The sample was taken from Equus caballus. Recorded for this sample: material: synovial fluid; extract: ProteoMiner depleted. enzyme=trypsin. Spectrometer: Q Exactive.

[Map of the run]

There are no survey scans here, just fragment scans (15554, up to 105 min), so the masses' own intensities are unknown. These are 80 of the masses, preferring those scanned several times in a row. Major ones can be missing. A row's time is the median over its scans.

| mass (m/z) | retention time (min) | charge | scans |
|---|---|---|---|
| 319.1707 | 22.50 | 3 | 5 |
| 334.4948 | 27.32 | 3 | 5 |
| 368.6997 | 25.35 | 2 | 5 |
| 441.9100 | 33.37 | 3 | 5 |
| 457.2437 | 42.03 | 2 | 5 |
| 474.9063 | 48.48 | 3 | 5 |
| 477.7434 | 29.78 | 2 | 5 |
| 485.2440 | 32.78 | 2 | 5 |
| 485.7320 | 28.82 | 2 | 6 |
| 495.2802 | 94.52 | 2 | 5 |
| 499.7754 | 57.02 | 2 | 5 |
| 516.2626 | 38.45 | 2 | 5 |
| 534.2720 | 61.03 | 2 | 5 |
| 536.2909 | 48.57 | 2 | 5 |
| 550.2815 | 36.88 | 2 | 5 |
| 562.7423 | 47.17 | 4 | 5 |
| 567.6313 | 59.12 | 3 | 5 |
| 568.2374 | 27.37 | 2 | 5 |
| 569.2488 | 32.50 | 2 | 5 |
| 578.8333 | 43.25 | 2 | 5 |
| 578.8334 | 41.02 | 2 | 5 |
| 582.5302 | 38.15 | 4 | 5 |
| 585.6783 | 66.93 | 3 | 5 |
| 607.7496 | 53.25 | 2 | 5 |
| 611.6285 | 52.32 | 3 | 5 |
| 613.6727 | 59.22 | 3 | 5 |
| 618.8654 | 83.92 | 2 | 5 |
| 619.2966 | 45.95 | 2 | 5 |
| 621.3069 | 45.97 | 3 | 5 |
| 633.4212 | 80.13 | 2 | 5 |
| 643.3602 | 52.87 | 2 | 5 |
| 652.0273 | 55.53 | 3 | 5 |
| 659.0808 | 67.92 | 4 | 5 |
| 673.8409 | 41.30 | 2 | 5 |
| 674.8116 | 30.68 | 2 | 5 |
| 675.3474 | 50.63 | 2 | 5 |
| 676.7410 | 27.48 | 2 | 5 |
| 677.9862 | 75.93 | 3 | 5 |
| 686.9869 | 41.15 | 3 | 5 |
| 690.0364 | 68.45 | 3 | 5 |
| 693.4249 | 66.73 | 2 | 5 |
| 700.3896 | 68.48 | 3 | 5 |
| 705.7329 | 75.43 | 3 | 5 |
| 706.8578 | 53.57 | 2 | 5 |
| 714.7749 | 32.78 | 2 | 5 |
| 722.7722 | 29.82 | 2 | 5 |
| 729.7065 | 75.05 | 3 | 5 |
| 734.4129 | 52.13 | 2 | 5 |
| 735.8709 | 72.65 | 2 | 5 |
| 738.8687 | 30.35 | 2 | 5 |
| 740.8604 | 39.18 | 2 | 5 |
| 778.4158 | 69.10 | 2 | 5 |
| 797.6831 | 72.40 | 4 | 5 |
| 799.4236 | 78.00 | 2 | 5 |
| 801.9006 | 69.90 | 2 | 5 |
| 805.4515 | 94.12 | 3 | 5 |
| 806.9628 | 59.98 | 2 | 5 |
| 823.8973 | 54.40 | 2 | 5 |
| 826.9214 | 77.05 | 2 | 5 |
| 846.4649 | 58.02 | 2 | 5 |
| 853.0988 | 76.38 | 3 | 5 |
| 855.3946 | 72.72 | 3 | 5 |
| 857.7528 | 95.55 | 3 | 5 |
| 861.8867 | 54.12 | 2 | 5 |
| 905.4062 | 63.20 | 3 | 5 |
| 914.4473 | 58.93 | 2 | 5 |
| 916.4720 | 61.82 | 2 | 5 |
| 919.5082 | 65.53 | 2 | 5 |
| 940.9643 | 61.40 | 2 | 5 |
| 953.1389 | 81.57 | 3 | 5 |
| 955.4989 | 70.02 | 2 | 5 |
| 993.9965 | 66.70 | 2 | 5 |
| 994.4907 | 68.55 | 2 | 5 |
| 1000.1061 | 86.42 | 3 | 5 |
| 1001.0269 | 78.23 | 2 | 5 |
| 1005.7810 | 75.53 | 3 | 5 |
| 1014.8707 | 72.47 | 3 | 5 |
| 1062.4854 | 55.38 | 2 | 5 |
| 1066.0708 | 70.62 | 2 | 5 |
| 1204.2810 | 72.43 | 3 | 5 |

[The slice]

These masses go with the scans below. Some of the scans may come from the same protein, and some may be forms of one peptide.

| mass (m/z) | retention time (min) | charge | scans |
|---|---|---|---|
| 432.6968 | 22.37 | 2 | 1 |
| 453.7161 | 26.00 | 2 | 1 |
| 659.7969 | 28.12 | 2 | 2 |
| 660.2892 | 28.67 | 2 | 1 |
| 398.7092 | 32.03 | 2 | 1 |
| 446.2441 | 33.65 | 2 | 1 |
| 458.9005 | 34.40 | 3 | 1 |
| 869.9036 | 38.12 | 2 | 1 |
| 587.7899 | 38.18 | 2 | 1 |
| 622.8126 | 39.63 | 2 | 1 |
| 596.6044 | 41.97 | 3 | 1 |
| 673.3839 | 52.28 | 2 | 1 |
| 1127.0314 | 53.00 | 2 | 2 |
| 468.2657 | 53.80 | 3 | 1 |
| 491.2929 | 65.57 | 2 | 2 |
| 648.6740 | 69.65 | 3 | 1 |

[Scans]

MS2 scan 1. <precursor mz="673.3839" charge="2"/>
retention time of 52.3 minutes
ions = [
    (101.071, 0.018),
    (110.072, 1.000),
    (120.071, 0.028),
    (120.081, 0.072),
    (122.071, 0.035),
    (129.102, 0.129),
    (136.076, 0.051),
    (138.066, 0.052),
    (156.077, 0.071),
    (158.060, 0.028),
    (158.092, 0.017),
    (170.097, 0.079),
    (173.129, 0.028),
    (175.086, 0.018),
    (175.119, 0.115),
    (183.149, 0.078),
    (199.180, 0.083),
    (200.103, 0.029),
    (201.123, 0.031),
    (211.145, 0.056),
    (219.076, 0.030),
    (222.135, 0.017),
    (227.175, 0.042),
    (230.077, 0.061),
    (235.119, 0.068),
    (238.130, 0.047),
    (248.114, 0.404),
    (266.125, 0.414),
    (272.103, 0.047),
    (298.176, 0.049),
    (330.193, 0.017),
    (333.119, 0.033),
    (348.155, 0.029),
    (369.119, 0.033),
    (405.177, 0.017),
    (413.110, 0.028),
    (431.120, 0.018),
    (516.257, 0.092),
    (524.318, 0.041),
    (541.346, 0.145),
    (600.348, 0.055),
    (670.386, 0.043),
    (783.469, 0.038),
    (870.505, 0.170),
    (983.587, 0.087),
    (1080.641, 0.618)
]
Identified fragments:
y1 175.119
y5 541.346
y6 670.386
y7 783.469
y8 870.505
y9 983.587
y10 1080.641
b3 266.125
y1-NH3 158.092
y5-NH3 524.318
y11-H2O++ 600.348
b3-H2O 248.114
a2 101.071
a3 238.130
internal LS-CO 173.129
internal PL-CO 183.149
internal LS 201.123
internal PL 211.145
internal HP 235.119
internal PLS 298.176
Imm-H 110.072
Sequence: GAHPLSIEPIGVR
Reliability: confident
Source protein: Ceruloplasmin (CP, F6PQ46)

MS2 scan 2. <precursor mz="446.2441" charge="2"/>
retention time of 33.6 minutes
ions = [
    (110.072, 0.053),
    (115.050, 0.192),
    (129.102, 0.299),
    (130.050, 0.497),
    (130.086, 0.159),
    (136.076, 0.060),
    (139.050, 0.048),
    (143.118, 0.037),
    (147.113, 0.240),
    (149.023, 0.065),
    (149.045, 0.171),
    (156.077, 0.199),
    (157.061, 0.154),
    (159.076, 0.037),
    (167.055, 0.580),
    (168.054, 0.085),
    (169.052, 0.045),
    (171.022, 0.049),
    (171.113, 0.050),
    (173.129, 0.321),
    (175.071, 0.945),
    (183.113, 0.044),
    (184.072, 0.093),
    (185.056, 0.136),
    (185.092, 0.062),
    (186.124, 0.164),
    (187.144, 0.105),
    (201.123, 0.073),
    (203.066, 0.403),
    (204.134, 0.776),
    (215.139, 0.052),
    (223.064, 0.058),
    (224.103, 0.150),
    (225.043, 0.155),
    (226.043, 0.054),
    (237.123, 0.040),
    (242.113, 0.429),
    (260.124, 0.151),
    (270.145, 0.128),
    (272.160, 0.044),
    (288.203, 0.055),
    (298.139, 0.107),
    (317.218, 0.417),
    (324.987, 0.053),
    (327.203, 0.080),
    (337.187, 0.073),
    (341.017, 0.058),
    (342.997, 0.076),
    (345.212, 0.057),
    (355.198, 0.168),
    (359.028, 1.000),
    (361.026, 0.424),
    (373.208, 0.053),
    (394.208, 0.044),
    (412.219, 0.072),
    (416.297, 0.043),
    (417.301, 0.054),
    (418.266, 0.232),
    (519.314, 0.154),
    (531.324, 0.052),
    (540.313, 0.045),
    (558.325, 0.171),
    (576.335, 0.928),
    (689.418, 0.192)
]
Identified fragments:
y1 147.113
y2 204.134
y3 317.218
y4 418.266
y5 519.314
y6 576.335
y7 689.418
y7++ 345.212
b2 203.066
y1-H2O 129.102
y1-NH3 130.086
y2-H2O 186.124
y4-NH3++ 201.123
y6-H2O 558.325
b2-H2O 185.056
b3-H2O 298.139
a2 175.071
internal LG-CO 143.118
internal GT 159.076
internal LG 171.113
internal TL-CO 187.144
internal TL 215.139
internal GTT-H2O 242.113
internal GTT 260.124
internal LGT 272.160
internal LGTT 373.208
Sequence: DSLGTTLGK
Reliability: confident
Source protein: Apolipoprotein A-I (APOA1, A0A9L0RR06)

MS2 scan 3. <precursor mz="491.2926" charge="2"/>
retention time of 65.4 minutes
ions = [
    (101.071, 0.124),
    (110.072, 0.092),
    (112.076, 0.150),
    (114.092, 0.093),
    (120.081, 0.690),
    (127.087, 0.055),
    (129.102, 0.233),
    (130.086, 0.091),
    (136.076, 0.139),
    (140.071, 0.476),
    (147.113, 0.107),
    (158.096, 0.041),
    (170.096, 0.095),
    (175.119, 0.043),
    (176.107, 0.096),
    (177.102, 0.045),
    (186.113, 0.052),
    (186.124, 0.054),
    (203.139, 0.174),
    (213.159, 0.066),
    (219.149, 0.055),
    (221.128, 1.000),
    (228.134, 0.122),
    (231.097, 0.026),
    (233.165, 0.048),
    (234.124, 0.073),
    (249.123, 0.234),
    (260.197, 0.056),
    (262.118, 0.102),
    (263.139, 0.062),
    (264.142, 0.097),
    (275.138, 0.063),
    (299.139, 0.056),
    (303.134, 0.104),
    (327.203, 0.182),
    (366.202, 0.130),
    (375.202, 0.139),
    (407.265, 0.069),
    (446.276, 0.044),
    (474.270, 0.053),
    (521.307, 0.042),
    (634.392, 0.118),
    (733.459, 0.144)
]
Identified fragments:
y1 147.113
y2 260.197
y3 407.265
y4 521.307
y5 634.392
y6 733.459
b2 249.123
y1-H2O 129.102
y1-NH3 130.086
a2 221.128
internal VL 213.159
internal LN 228.134
internal NF-CO 234.124
internal NF 262.118
internal VLN 327.203
internal LNF 375.202
internal FVLN 474.270
Imm-F 120.081
Sequence: TFVLNFIK
Reliability: confident
Source protein: Vitamin K-dependent protein C (PROC, A0A3Q2HDL4)

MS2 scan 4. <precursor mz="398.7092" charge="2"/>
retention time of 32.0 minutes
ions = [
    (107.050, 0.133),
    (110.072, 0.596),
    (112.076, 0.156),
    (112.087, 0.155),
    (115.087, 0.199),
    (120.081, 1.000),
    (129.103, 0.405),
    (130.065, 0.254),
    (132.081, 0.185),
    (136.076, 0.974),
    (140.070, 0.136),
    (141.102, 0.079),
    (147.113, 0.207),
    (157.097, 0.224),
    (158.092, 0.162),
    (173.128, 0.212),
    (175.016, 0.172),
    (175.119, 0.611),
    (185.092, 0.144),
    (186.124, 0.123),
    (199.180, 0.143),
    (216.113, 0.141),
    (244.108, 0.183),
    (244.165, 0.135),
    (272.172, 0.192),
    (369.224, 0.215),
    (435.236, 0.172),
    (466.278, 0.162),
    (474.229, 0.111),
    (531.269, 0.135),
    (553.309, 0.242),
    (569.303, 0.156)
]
Identified fragments:
y1 175.119
y2 272.172
y3 369.224
y4 466.278
y5 553.309
b2 244.108
y1-NH3 158.092
a2 216.113
Imm-R-NH3 112.087
Sequence: GWSPPPR
Reliability: confident
Source protein: Complement factor H (CFH, F7E3H8)

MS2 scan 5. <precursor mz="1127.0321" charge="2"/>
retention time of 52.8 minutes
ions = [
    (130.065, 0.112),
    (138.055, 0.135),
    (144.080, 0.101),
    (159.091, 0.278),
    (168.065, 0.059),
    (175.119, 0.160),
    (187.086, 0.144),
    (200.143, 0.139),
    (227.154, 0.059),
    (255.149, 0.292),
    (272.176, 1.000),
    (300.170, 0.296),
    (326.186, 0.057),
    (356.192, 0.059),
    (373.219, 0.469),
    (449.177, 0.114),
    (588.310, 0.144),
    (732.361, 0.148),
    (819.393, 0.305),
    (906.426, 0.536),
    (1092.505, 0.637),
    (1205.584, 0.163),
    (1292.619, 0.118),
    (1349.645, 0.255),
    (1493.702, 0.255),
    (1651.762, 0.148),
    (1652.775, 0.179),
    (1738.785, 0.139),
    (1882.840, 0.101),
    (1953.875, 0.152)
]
Identified fragments:
y1 175.119
y3 373.219
y5 588.310
y7 732.361
y8 819.393
y9 906.426
y10 1092.505
y11 1205.584
y12 1292.619
y13 1349.645
y15 1493.702
y17 1651.762
y18 1738.785
y20 1882.840
y21 1953.875
b2 300.170
y3-NH3 356.192
a2 272.176
Imm-W 159.091
y17 13C 1652.775
Sequence: WIAGSSGTGSGSIWSSGSSQPTR
Reliability: confident
Source protein: Fibrinogen alpha chain (FGA, A0A3Q2HTG2)

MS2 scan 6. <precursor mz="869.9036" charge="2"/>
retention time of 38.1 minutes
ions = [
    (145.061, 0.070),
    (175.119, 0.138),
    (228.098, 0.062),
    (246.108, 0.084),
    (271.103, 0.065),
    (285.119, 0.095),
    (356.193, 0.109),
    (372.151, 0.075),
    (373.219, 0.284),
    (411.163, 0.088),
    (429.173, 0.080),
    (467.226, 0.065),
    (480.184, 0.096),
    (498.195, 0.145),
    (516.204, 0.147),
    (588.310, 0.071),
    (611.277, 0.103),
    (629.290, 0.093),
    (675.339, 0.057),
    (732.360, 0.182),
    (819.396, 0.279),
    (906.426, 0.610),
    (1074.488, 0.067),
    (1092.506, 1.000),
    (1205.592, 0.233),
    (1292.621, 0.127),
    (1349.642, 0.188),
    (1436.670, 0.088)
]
Against scan 5, this peptide measures about 514.26 Da lighter. The peaks in common include scan 5's y5, y7, y8, y9, y10, y11, y12 and y13.
Identified fragments:
y1 175.119
y3 373.219
y5 588.310
y6 675.339
y7 732.360
y8 819.396
y9 906.426
y10 1092.506
y11 1205.592
y12 1292.621
y13 1349.642
y14 1436.670
b2 145.061
b3 246.108
y3-NH3 356.193
y10-H2O 1074.488
b3-H2O 228.098
b4-H2O 285.119
b5-H2O 372.151
b6-H2O 429.173
b7-H2O 516.204
b8-H2O 629.290
Sequence: SGTGSGSIWSSGSSQPTR
Reliability: confident
Source protein: Fibrinogen alpha chain (FGA, A0A3Q2HTG2)

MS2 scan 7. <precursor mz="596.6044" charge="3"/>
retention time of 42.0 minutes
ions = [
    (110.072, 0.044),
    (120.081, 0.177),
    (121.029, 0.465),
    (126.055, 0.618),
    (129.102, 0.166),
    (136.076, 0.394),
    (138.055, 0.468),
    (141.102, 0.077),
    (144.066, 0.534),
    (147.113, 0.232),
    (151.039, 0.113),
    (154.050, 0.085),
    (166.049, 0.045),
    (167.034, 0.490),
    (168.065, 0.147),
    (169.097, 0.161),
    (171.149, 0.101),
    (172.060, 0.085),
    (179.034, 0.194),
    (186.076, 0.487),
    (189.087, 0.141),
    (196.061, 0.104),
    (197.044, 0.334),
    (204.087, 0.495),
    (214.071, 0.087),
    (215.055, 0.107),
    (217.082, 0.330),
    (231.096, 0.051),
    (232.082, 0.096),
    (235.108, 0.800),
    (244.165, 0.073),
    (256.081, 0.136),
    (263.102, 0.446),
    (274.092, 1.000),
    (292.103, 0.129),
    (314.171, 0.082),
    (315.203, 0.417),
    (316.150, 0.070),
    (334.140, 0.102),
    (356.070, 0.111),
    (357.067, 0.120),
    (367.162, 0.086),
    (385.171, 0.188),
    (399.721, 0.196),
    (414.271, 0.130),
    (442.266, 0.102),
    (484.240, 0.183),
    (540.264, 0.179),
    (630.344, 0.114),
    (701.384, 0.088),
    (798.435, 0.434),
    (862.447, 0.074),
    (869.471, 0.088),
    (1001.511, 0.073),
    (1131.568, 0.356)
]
Identified fragments:
y1 147.113
y3 315.203
y4 414.271
y6 630.344
y7 701.384
y8 798.435
y8++ 399.721
y9 869.471
b2 263.102
b3 334.140
y1-H2O 129.102
a2 235.108
HexNAc fragment 138.055
HexNAc fragment 144.066
HexNAc-2H2O 168.065
HexNAc-H2O 186.076
HexNAc 204.087
NeuAc-H2O 274.092
NeuAc 292.103
Y0 1131.568
internal AP-CO 141.102
internal AP 169.097
internal SE-CO 189.087
internal SE 217.082
internal SEV 316.150
internal PASE 385.171
internal PASEV 484.240
Imm-F 120.081
Sequence: DFAPAS(+656.23)EVPAK
Reliability: probable
Source protein: Uncharacterized protein (A0A9L0SX36)

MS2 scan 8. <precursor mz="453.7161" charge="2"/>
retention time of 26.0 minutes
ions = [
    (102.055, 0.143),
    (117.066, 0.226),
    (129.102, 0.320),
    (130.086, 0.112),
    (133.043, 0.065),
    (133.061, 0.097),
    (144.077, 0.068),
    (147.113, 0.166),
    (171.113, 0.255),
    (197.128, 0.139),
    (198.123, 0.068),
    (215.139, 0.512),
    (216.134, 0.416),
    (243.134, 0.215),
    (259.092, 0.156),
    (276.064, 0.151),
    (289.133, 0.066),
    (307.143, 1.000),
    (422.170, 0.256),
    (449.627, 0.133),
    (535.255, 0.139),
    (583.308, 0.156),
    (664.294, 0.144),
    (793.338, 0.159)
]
Identified fragments:
y1 147.113
y2 307.143
y3 422.170
y4 535.255
y5 664.294
y6 793.338
b2 243.134
y1-H2O 129.102
y1-NH3 130.086
y2-H2O 289.133
a2 215.139
internal EE 259.092
internal DC(+57.02) 276.064
Imm-E 102.055
Imm-C(cam) 133.043
Sequence: IEEIDC(+57.02)K
Reliability: confident
Source protein: Complement component C6 (C6, A0A5F5PZ48)

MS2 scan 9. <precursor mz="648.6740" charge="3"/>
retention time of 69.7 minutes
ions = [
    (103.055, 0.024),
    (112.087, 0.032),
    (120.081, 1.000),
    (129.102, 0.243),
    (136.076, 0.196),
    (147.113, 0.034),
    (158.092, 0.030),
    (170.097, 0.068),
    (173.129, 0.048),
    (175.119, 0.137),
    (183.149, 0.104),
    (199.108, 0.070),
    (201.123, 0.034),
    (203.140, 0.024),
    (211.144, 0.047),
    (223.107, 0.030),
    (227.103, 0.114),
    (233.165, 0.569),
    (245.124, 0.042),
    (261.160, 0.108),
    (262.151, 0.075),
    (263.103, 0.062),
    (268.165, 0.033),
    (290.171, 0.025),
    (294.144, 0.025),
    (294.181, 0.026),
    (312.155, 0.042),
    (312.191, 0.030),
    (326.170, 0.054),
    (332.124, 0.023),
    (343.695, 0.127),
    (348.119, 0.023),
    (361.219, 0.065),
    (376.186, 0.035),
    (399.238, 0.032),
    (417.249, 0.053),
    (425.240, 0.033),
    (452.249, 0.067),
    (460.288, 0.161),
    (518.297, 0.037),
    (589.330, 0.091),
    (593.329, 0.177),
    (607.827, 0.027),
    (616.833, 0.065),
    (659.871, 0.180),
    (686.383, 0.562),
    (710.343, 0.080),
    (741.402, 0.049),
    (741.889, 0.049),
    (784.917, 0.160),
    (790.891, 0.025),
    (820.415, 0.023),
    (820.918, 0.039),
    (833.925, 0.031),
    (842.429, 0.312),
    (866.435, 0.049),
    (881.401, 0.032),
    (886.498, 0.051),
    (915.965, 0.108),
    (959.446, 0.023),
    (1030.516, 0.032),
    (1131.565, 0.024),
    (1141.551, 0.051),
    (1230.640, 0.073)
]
Identified fragments: -
Sequence: unknown

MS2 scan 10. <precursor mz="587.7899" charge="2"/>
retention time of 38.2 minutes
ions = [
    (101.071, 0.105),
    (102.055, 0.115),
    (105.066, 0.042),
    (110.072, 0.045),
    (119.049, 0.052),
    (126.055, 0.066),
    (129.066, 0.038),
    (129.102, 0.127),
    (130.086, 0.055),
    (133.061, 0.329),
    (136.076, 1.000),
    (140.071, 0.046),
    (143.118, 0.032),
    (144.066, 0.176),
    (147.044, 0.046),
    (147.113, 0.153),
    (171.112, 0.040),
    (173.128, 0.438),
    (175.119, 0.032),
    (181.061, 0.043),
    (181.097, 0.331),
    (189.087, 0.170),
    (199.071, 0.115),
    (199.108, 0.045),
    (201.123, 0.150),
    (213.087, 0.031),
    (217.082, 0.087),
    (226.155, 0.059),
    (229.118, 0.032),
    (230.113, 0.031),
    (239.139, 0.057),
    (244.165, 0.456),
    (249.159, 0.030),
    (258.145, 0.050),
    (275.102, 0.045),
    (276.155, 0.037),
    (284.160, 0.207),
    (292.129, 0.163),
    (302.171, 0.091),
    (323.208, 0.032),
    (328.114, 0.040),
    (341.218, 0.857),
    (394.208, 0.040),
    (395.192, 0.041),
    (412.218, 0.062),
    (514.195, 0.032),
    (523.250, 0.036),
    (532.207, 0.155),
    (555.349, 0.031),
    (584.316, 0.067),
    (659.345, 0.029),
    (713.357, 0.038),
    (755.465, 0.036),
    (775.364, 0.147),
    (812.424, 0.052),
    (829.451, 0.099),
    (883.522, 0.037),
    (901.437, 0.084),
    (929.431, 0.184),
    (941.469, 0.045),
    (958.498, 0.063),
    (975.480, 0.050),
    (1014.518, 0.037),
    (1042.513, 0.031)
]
Identified fragments:
y1 133.061
y5 659.345
y7 829.451
y8 958.498
b2 217.082
b8 929.431
b9 1042.513
y2-NH3 229.118
y7-NH3 812.424
y8-NH3 941.469
b2-H2O 199.071
b3-H2O 328.114
a2 189.087
a8 901.437
a9 1014.518
Imm-Q 101.071
Imm-E 102.055
Sequence: DTEGLRQELN
Reliability: confident
Source protein: Apolipoprotein A-I (APOA1, A0A9L0RR06)

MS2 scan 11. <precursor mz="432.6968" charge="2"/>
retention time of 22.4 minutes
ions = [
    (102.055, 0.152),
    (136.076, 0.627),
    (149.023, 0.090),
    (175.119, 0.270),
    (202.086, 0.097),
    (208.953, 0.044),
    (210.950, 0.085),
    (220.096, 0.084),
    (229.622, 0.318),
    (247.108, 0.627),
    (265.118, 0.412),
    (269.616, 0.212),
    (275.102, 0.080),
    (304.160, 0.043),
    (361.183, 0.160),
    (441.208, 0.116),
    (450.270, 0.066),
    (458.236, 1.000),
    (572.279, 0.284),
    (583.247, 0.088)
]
Identified fragments:
y1 175.119
y2 304.160
y3 361.183
y4 458.236
y4++ 229.622
y5 572.279
y4-NH3 441.208
b2-H2O 275.102
a1 102.055
a2 265.118
Imm-Y 136.076
Sequence: EYNPGER
Reliability: confident
Source protein: C4a anaphylatoxin (LOC100059239, A0A9L0R7H5)

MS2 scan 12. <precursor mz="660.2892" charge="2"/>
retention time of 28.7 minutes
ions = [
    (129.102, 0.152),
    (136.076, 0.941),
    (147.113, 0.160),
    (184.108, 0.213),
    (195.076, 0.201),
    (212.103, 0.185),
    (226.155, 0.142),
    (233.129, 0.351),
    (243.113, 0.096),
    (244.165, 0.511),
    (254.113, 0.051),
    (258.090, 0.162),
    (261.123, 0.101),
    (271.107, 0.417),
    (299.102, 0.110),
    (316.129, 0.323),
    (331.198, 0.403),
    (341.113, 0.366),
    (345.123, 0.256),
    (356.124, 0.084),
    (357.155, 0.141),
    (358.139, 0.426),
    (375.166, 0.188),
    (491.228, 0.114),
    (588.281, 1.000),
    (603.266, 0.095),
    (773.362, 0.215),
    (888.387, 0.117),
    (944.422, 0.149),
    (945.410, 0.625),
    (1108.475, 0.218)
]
Identified fragments:
y1 147.113
y2 244.165
y3 331.198
y4 491.228
y5 588.281
y7 773.362
y8 888.387
y9 945.410
y10 1108.475
y11++ 603.266
b2 212.103
b3 375.166
y1-H2O 129.102
y2-H2O 226.155
b2-NH3 195.076
b3-H2O 357.155
b3-NH3 358.139
a2 184.108
internal PY-CO 233.129
internal PC(+57.02) 258.090
internal PY 261.123
internal PC(+57.02)S 345.123
Imm-Y 136.076
Sequence: NPYGN(+0.98)NAPC(+57.02)SPK
Reliability: probable
Source protein: C4a anaphylatoxin (LOC100059239, A0A9L0R7H5)

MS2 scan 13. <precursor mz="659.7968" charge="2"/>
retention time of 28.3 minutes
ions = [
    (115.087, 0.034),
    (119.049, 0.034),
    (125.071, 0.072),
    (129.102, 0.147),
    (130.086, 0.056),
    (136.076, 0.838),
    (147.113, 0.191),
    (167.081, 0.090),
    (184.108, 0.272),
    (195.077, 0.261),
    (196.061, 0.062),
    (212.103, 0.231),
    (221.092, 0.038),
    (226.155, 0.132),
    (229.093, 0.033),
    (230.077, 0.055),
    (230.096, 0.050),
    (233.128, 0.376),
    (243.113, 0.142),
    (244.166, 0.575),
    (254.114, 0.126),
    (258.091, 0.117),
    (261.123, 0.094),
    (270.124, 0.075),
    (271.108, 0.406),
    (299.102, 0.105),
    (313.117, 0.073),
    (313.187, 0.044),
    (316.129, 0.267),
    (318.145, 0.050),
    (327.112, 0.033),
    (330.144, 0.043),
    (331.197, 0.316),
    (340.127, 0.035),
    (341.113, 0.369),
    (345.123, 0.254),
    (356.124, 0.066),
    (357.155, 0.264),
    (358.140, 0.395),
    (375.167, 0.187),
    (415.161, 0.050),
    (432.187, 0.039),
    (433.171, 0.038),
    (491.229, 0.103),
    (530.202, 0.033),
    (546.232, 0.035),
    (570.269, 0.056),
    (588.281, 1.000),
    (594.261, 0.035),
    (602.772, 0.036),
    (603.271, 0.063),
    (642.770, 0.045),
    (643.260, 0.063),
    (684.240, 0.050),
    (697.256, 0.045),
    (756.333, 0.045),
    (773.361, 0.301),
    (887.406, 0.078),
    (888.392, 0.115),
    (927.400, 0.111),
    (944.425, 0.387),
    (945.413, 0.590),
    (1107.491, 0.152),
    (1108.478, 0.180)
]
Against scan 12, this peptide measures about 0.98 Da lighter. Shared peaks include scan 12's b2, b3, y1, y2, y3, y4, y5 and y7. Moved by the same mass, divided by the ion's charge: that scan's y8 to 887.406, y9 to 944.425, y10 to 1107.491, y11++ to 602.772.
Identified fragments:
y1 147.113
y2 244.166
y3 331.197
y4 491.229
y5 588.281
y7 773.361
y8 887.406
y9 944.425
y10 1107.491
y11++ 602.772
b2 212.103
b3 375.167
b4 432.187
b5 546.232
y1-H2O 129.102
y1-NH3 130.086
y2-H2O 226.155
y3-H2O 313.187
y5-H2O 570.269
y7-NH3 756.333
y9-NH3 927.400
y11-NH3++ 594.261
b2-NH3 195.077
b3-H2O 357.155
b3-NH3 358.140
b4-NH3 415.161
a2 184.108
internal YG 221.092
internal NN 229.093
internal PC(+57.02)-CO 230.096
internal PY-CO 233.128
internal PC(+57.02) 258.091
internal PY 261.123
internal PYG 318.145
internal PC(+57.02)S-H2O 327.112
internal PC(+57.02)S 345.123
Imm-Y 136.076
Sequence: NPYGNNAPC(+57.02)SPK
Reliability: confident
Source protein: C4a anaphylatoxin (LOC100059239, A0A9L0R7H5)

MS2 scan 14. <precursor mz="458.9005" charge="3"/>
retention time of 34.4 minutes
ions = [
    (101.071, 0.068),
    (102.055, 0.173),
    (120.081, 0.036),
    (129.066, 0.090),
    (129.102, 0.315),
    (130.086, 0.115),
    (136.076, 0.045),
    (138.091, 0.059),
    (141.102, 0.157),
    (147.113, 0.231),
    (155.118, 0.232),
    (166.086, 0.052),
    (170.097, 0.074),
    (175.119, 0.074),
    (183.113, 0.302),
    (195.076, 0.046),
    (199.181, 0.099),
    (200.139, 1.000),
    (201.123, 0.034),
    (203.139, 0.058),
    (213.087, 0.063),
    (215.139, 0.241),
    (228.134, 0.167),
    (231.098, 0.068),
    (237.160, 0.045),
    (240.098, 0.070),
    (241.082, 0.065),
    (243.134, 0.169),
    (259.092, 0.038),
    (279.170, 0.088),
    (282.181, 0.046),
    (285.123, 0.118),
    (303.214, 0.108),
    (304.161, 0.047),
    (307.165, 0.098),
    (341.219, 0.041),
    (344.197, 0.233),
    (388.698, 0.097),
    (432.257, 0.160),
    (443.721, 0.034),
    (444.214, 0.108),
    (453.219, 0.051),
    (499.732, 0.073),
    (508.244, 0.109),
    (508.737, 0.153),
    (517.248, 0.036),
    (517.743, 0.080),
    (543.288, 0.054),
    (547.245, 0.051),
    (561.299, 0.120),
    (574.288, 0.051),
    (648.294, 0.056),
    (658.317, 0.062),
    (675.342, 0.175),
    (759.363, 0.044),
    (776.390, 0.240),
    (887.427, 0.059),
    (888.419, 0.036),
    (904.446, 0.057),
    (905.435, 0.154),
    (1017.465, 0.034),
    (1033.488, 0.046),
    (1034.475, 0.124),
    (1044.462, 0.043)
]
Identified fragments:
y1 147.113
y2 303.214
y3 432.257
y4 561.299
y5 675.342
y6 776.390
y6++ 388.698
y7 905.435
y7++ 453.219
y8 1034.475
y8++ 517.743
y9++ 574.288
b2 228.134
b3 341.219
y1-H2O 129.102
y1-NH3 130.086
y4-H2O 543.288
y5-NH3 658.317
y6-NH3 759.363
y7-H2O 887.427
y7-H2O++ 444.214
y8-H2O++ 508.737
a2 200.139
internal Q(+0.98)T-H2O 213.087
internal IE-CO 215.139
internal Q(+0.98)T 231.098
internal EQ(+0.98)-H2O 241.082
internal IE 243.134
internal EQ(+0.98) 259.092
Imm-E 102.055
Sequence: NLIEQ(+0.98)TNEERK
Reliability: confident
Source protein: Clusterin (CLU, Q29482)

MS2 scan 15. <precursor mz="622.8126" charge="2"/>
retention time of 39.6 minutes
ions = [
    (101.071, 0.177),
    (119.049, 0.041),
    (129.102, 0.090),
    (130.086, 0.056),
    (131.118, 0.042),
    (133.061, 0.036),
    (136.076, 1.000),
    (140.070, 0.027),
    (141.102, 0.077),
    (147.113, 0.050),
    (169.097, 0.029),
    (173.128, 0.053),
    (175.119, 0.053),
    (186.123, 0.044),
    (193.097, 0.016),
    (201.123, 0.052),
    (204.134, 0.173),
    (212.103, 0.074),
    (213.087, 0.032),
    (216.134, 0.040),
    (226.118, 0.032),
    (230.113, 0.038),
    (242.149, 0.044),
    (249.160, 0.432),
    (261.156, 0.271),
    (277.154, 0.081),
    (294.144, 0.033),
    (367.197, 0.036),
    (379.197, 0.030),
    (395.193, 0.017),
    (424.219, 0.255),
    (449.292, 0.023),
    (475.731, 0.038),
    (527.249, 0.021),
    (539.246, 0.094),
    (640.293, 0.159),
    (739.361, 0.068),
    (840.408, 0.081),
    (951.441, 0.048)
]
Identified fragments:
y1 147.113
y2 204.134
y3 367.197
y4 539.246
y5 640.293
y6 739.361
y7 840.408
b2 277.154
y1-H2O 129.102
y1-NH3 130.086
y2-H2O 186.123
y8-NH3 951.441
y8-H2O++ 475.731
a2 249.160
internal TV-CO 173.128
internal TV 201.123
internal QT-H2O 212.103
internal QT 230.113
internal LQ 242.149
Imm-Q 101.071
Imm-Y 136.076
Sequence: YLQTVTD(+57.02)YGK
Reliability: likely
Source protein: Apolipoprotein A-II (APOA2, P83704), if the peptide is right

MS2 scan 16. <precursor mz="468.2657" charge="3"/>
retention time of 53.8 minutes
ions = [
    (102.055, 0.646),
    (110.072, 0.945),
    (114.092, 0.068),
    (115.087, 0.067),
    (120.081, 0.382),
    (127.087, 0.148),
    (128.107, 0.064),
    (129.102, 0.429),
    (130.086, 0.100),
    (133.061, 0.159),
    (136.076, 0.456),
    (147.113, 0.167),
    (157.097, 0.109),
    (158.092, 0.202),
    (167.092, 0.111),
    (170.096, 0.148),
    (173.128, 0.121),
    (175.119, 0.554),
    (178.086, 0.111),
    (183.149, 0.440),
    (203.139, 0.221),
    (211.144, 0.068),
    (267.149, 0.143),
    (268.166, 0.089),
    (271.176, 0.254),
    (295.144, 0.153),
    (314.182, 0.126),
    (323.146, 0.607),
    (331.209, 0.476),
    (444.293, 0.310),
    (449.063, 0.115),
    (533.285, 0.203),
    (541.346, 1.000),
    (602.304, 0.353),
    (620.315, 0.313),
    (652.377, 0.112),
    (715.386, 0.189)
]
Relative to scan 1, this peptide measures about 57.02 Da heavier. Shared peaks include that scan's y1 and y5. Moved by the same mass: scan 1's b3 to 323.146.
Identified fragments:
y1 175.119
y3 331.209
y4 444.293
y5 541.346
y5++ 271.176
b3 323.146
b5 533.285
b5++ 267.149
b6 620.315
y3-NH3 314.182
y6-H2O 652.377
b6-H2O 602.304
b7-H2O 715.386
a2 158.092
internal GV-CO 129.102
internal GV 157.097
internal PL-CO 183.149
internal PL 211.144
internal PIG 268.166
Imm-E 102.055
Imm-H 110.072
Sequence: (+57.02)-GAHPLSIEPIGVR
Reliability: possible
Not ruled out: GAH(+57.02)PLSIEPIGVR, unlikely
Too few site-determining ions to place the modification firmly.
Source protein: Ceruloplasmin (CP, F6PQ46), if the peptide is right

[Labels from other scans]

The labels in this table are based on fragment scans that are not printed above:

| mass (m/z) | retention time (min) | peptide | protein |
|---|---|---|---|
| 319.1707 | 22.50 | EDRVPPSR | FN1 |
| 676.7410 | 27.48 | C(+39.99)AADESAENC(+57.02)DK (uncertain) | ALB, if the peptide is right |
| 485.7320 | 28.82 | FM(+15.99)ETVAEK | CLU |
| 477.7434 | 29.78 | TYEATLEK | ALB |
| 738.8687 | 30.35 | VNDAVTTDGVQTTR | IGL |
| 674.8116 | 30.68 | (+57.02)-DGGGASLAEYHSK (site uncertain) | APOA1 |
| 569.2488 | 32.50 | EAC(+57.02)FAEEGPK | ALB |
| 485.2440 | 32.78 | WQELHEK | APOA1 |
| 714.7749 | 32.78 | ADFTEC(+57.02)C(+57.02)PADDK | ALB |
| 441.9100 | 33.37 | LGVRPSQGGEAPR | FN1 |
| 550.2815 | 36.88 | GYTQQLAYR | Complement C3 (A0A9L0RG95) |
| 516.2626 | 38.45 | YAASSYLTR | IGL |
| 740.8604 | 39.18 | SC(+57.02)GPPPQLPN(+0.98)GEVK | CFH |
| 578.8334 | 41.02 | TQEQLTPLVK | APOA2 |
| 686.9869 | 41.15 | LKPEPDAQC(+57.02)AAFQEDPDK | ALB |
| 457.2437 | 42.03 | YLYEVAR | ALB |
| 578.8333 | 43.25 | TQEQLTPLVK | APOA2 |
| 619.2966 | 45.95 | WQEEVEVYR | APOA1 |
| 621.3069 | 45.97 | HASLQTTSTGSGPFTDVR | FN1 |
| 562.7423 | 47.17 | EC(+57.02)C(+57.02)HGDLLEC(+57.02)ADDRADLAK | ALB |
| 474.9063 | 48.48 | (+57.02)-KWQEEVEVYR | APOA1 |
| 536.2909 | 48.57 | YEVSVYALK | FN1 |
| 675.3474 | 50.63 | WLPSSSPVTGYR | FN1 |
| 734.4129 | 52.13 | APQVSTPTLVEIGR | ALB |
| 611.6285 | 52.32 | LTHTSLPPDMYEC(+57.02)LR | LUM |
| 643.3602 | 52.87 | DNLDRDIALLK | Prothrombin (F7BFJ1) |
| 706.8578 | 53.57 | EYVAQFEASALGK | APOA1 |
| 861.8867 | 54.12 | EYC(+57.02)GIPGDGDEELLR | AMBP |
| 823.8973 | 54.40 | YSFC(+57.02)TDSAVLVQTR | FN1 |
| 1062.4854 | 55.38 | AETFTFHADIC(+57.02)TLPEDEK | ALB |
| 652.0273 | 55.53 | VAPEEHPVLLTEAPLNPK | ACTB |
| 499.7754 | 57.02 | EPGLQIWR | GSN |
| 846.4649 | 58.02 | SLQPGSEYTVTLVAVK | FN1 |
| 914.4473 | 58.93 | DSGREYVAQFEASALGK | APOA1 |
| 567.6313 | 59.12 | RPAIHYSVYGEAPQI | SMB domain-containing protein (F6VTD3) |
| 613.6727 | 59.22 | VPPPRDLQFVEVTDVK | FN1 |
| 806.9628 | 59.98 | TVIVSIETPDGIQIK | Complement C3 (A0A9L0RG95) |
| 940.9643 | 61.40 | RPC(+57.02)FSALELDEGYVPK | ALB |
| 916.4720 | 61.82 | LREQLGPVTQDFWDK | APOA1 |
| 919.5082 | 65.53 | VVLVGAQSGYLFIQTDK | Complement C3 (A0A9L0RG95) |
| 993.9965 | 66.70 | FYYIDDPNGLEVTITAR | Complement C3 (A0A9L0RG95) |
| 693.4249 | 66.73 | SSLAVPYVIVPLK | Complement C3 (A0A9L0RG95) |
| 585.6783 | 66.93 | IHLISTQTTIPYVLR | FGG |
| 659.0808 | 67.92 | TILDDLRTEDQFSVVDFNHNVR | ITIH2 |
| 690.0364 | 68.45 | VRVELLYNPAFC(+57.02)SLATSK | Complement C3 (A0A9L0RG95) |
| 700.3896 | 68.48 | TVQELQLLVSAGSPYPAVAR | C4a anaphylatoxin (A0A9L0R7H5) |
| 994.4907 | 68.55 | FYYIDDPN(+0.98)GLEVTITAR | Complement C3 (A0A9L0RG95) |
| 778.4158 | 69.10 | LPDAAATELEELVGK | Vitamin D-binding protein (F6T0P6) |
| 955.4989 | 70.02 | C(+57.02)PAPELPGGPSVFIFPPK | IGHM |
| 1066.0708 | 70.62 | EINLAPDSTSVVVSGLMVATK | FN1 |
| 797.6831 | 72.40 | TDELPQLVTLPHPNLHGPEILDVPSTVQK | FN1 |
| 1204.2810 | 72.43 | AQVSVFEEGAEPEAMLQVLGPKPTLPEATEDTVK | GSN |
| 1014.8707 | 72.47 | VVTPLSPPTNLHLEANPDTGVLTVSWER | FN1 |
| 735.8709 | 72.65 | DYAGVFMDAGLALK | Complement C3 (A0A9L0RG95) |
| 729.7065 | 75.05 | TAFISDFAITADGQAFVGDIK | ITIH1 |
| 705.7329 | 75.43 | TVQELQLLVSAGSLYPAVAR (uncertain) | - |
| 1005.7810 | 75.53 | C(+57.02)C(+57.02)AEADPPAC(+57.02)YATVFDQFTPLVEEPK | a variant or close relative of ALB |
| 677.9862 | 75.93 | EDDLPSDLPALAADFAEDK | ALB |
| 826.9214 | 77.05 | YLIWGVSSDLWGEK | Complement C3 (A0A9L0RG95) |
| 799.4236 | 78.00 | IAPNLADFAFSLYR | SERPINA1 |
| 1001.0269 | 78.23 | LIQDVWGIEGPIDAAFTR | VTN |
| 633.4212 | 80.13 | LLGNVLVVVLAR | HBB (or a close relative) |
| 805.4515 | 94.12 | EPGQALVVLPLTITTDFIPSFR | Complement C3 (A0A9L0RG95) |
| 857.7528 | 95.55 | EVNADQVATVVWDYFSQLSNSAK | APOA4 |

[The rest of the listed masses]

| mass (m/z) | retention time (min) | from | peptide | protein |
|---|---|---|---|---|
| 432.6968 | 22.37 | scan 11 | EYNPGER | C4a anaphylatoxin (A0A9L0R7H5) |
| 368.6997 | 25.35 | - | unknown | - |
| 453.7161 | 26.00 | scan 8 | IEEIDC(+57.02)K | Complement component C6 (A0A5F5PZ48) |
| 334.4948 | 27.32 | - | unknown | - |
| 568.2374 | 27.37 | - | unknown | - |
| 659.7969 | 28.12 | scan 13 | NPYGNNAPC(+57.02)SPK | C4a anaphylatoxin (A0A9L0R7H5) |
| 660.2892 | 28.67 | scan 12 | NPYGN(+0.98)NAPC(+57.02)SPK | C4a anaphylatoxin (A0A9L0R7H5) |
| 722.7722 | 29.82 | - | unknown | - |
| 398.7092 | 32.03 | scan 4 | GWSPPPR | CFH |
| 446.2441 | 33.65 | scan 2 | DSLGTTLGK | APOA1 |
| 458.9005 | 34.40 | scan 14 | NLIEQ(+0.98)TNEERK | CLU |
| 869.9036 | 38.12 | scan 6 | SGTGSGSIWSSGSSQPTR | FGA |
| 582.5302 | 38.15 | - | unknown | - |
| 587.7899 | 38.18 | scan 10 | DTEGLRQELN | APOA1 |
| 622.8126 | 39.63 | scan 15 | YLQTVTD(+57.02)YGK (uncertain) | APOA2, if the peptide is right |
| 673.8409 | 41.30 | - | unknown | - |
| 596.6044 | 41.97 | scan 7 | DFAPAS(+656.23)EVPAK | Uncharacterized protein (A0A9L0SX36) |
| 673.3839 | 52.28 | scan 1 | GAHPLSIEPIGVR | Ceruloplasmin (F6PQ46) |
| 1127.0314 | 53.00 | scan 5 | WIAGSSGTGSGSIWSSGSSQPTR | FGA |
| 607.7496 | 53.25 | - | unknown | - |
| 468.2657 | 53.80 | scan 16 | (+57.02)-GAHPLSIEPIGVR (uncertain) | Ceruloplasmin (F6PQ46), if the peptide is right |
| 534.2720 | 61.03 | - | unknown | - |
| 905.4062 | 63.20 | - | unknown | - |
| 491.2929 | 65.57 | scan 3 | TFVLNFIK | PROC |
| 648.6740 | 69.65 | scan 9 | unknown | - |
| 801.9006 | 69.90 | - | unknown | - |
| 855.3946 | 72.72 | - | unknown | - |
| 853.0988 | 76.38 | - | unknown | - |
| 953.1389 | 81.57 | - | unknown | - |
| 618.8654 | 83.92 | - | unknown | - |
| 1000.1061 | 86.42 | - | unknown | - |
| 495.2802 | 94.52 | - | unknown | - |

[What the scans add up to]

- Scans 2 and 10: 2 peptides of Apolipoprotein A-I (APOA1, A0A9L0RR06). These scans cover residues 74-82 and 101-110 of its 251 residues.
- Scans 5 and 6: 2 peptides of Fibrinogen alpha chain (FGA, A0A3Q2HTG2). These scans cover residues 476-498 of its 733 residues.
- Scans 11, 12 and 13: 2 peptides of C4a anaphylatoxin (LOC100059239, A0A9L0R7H5). These scans cover residues 60-71 and 580-586 of its 1744 residues.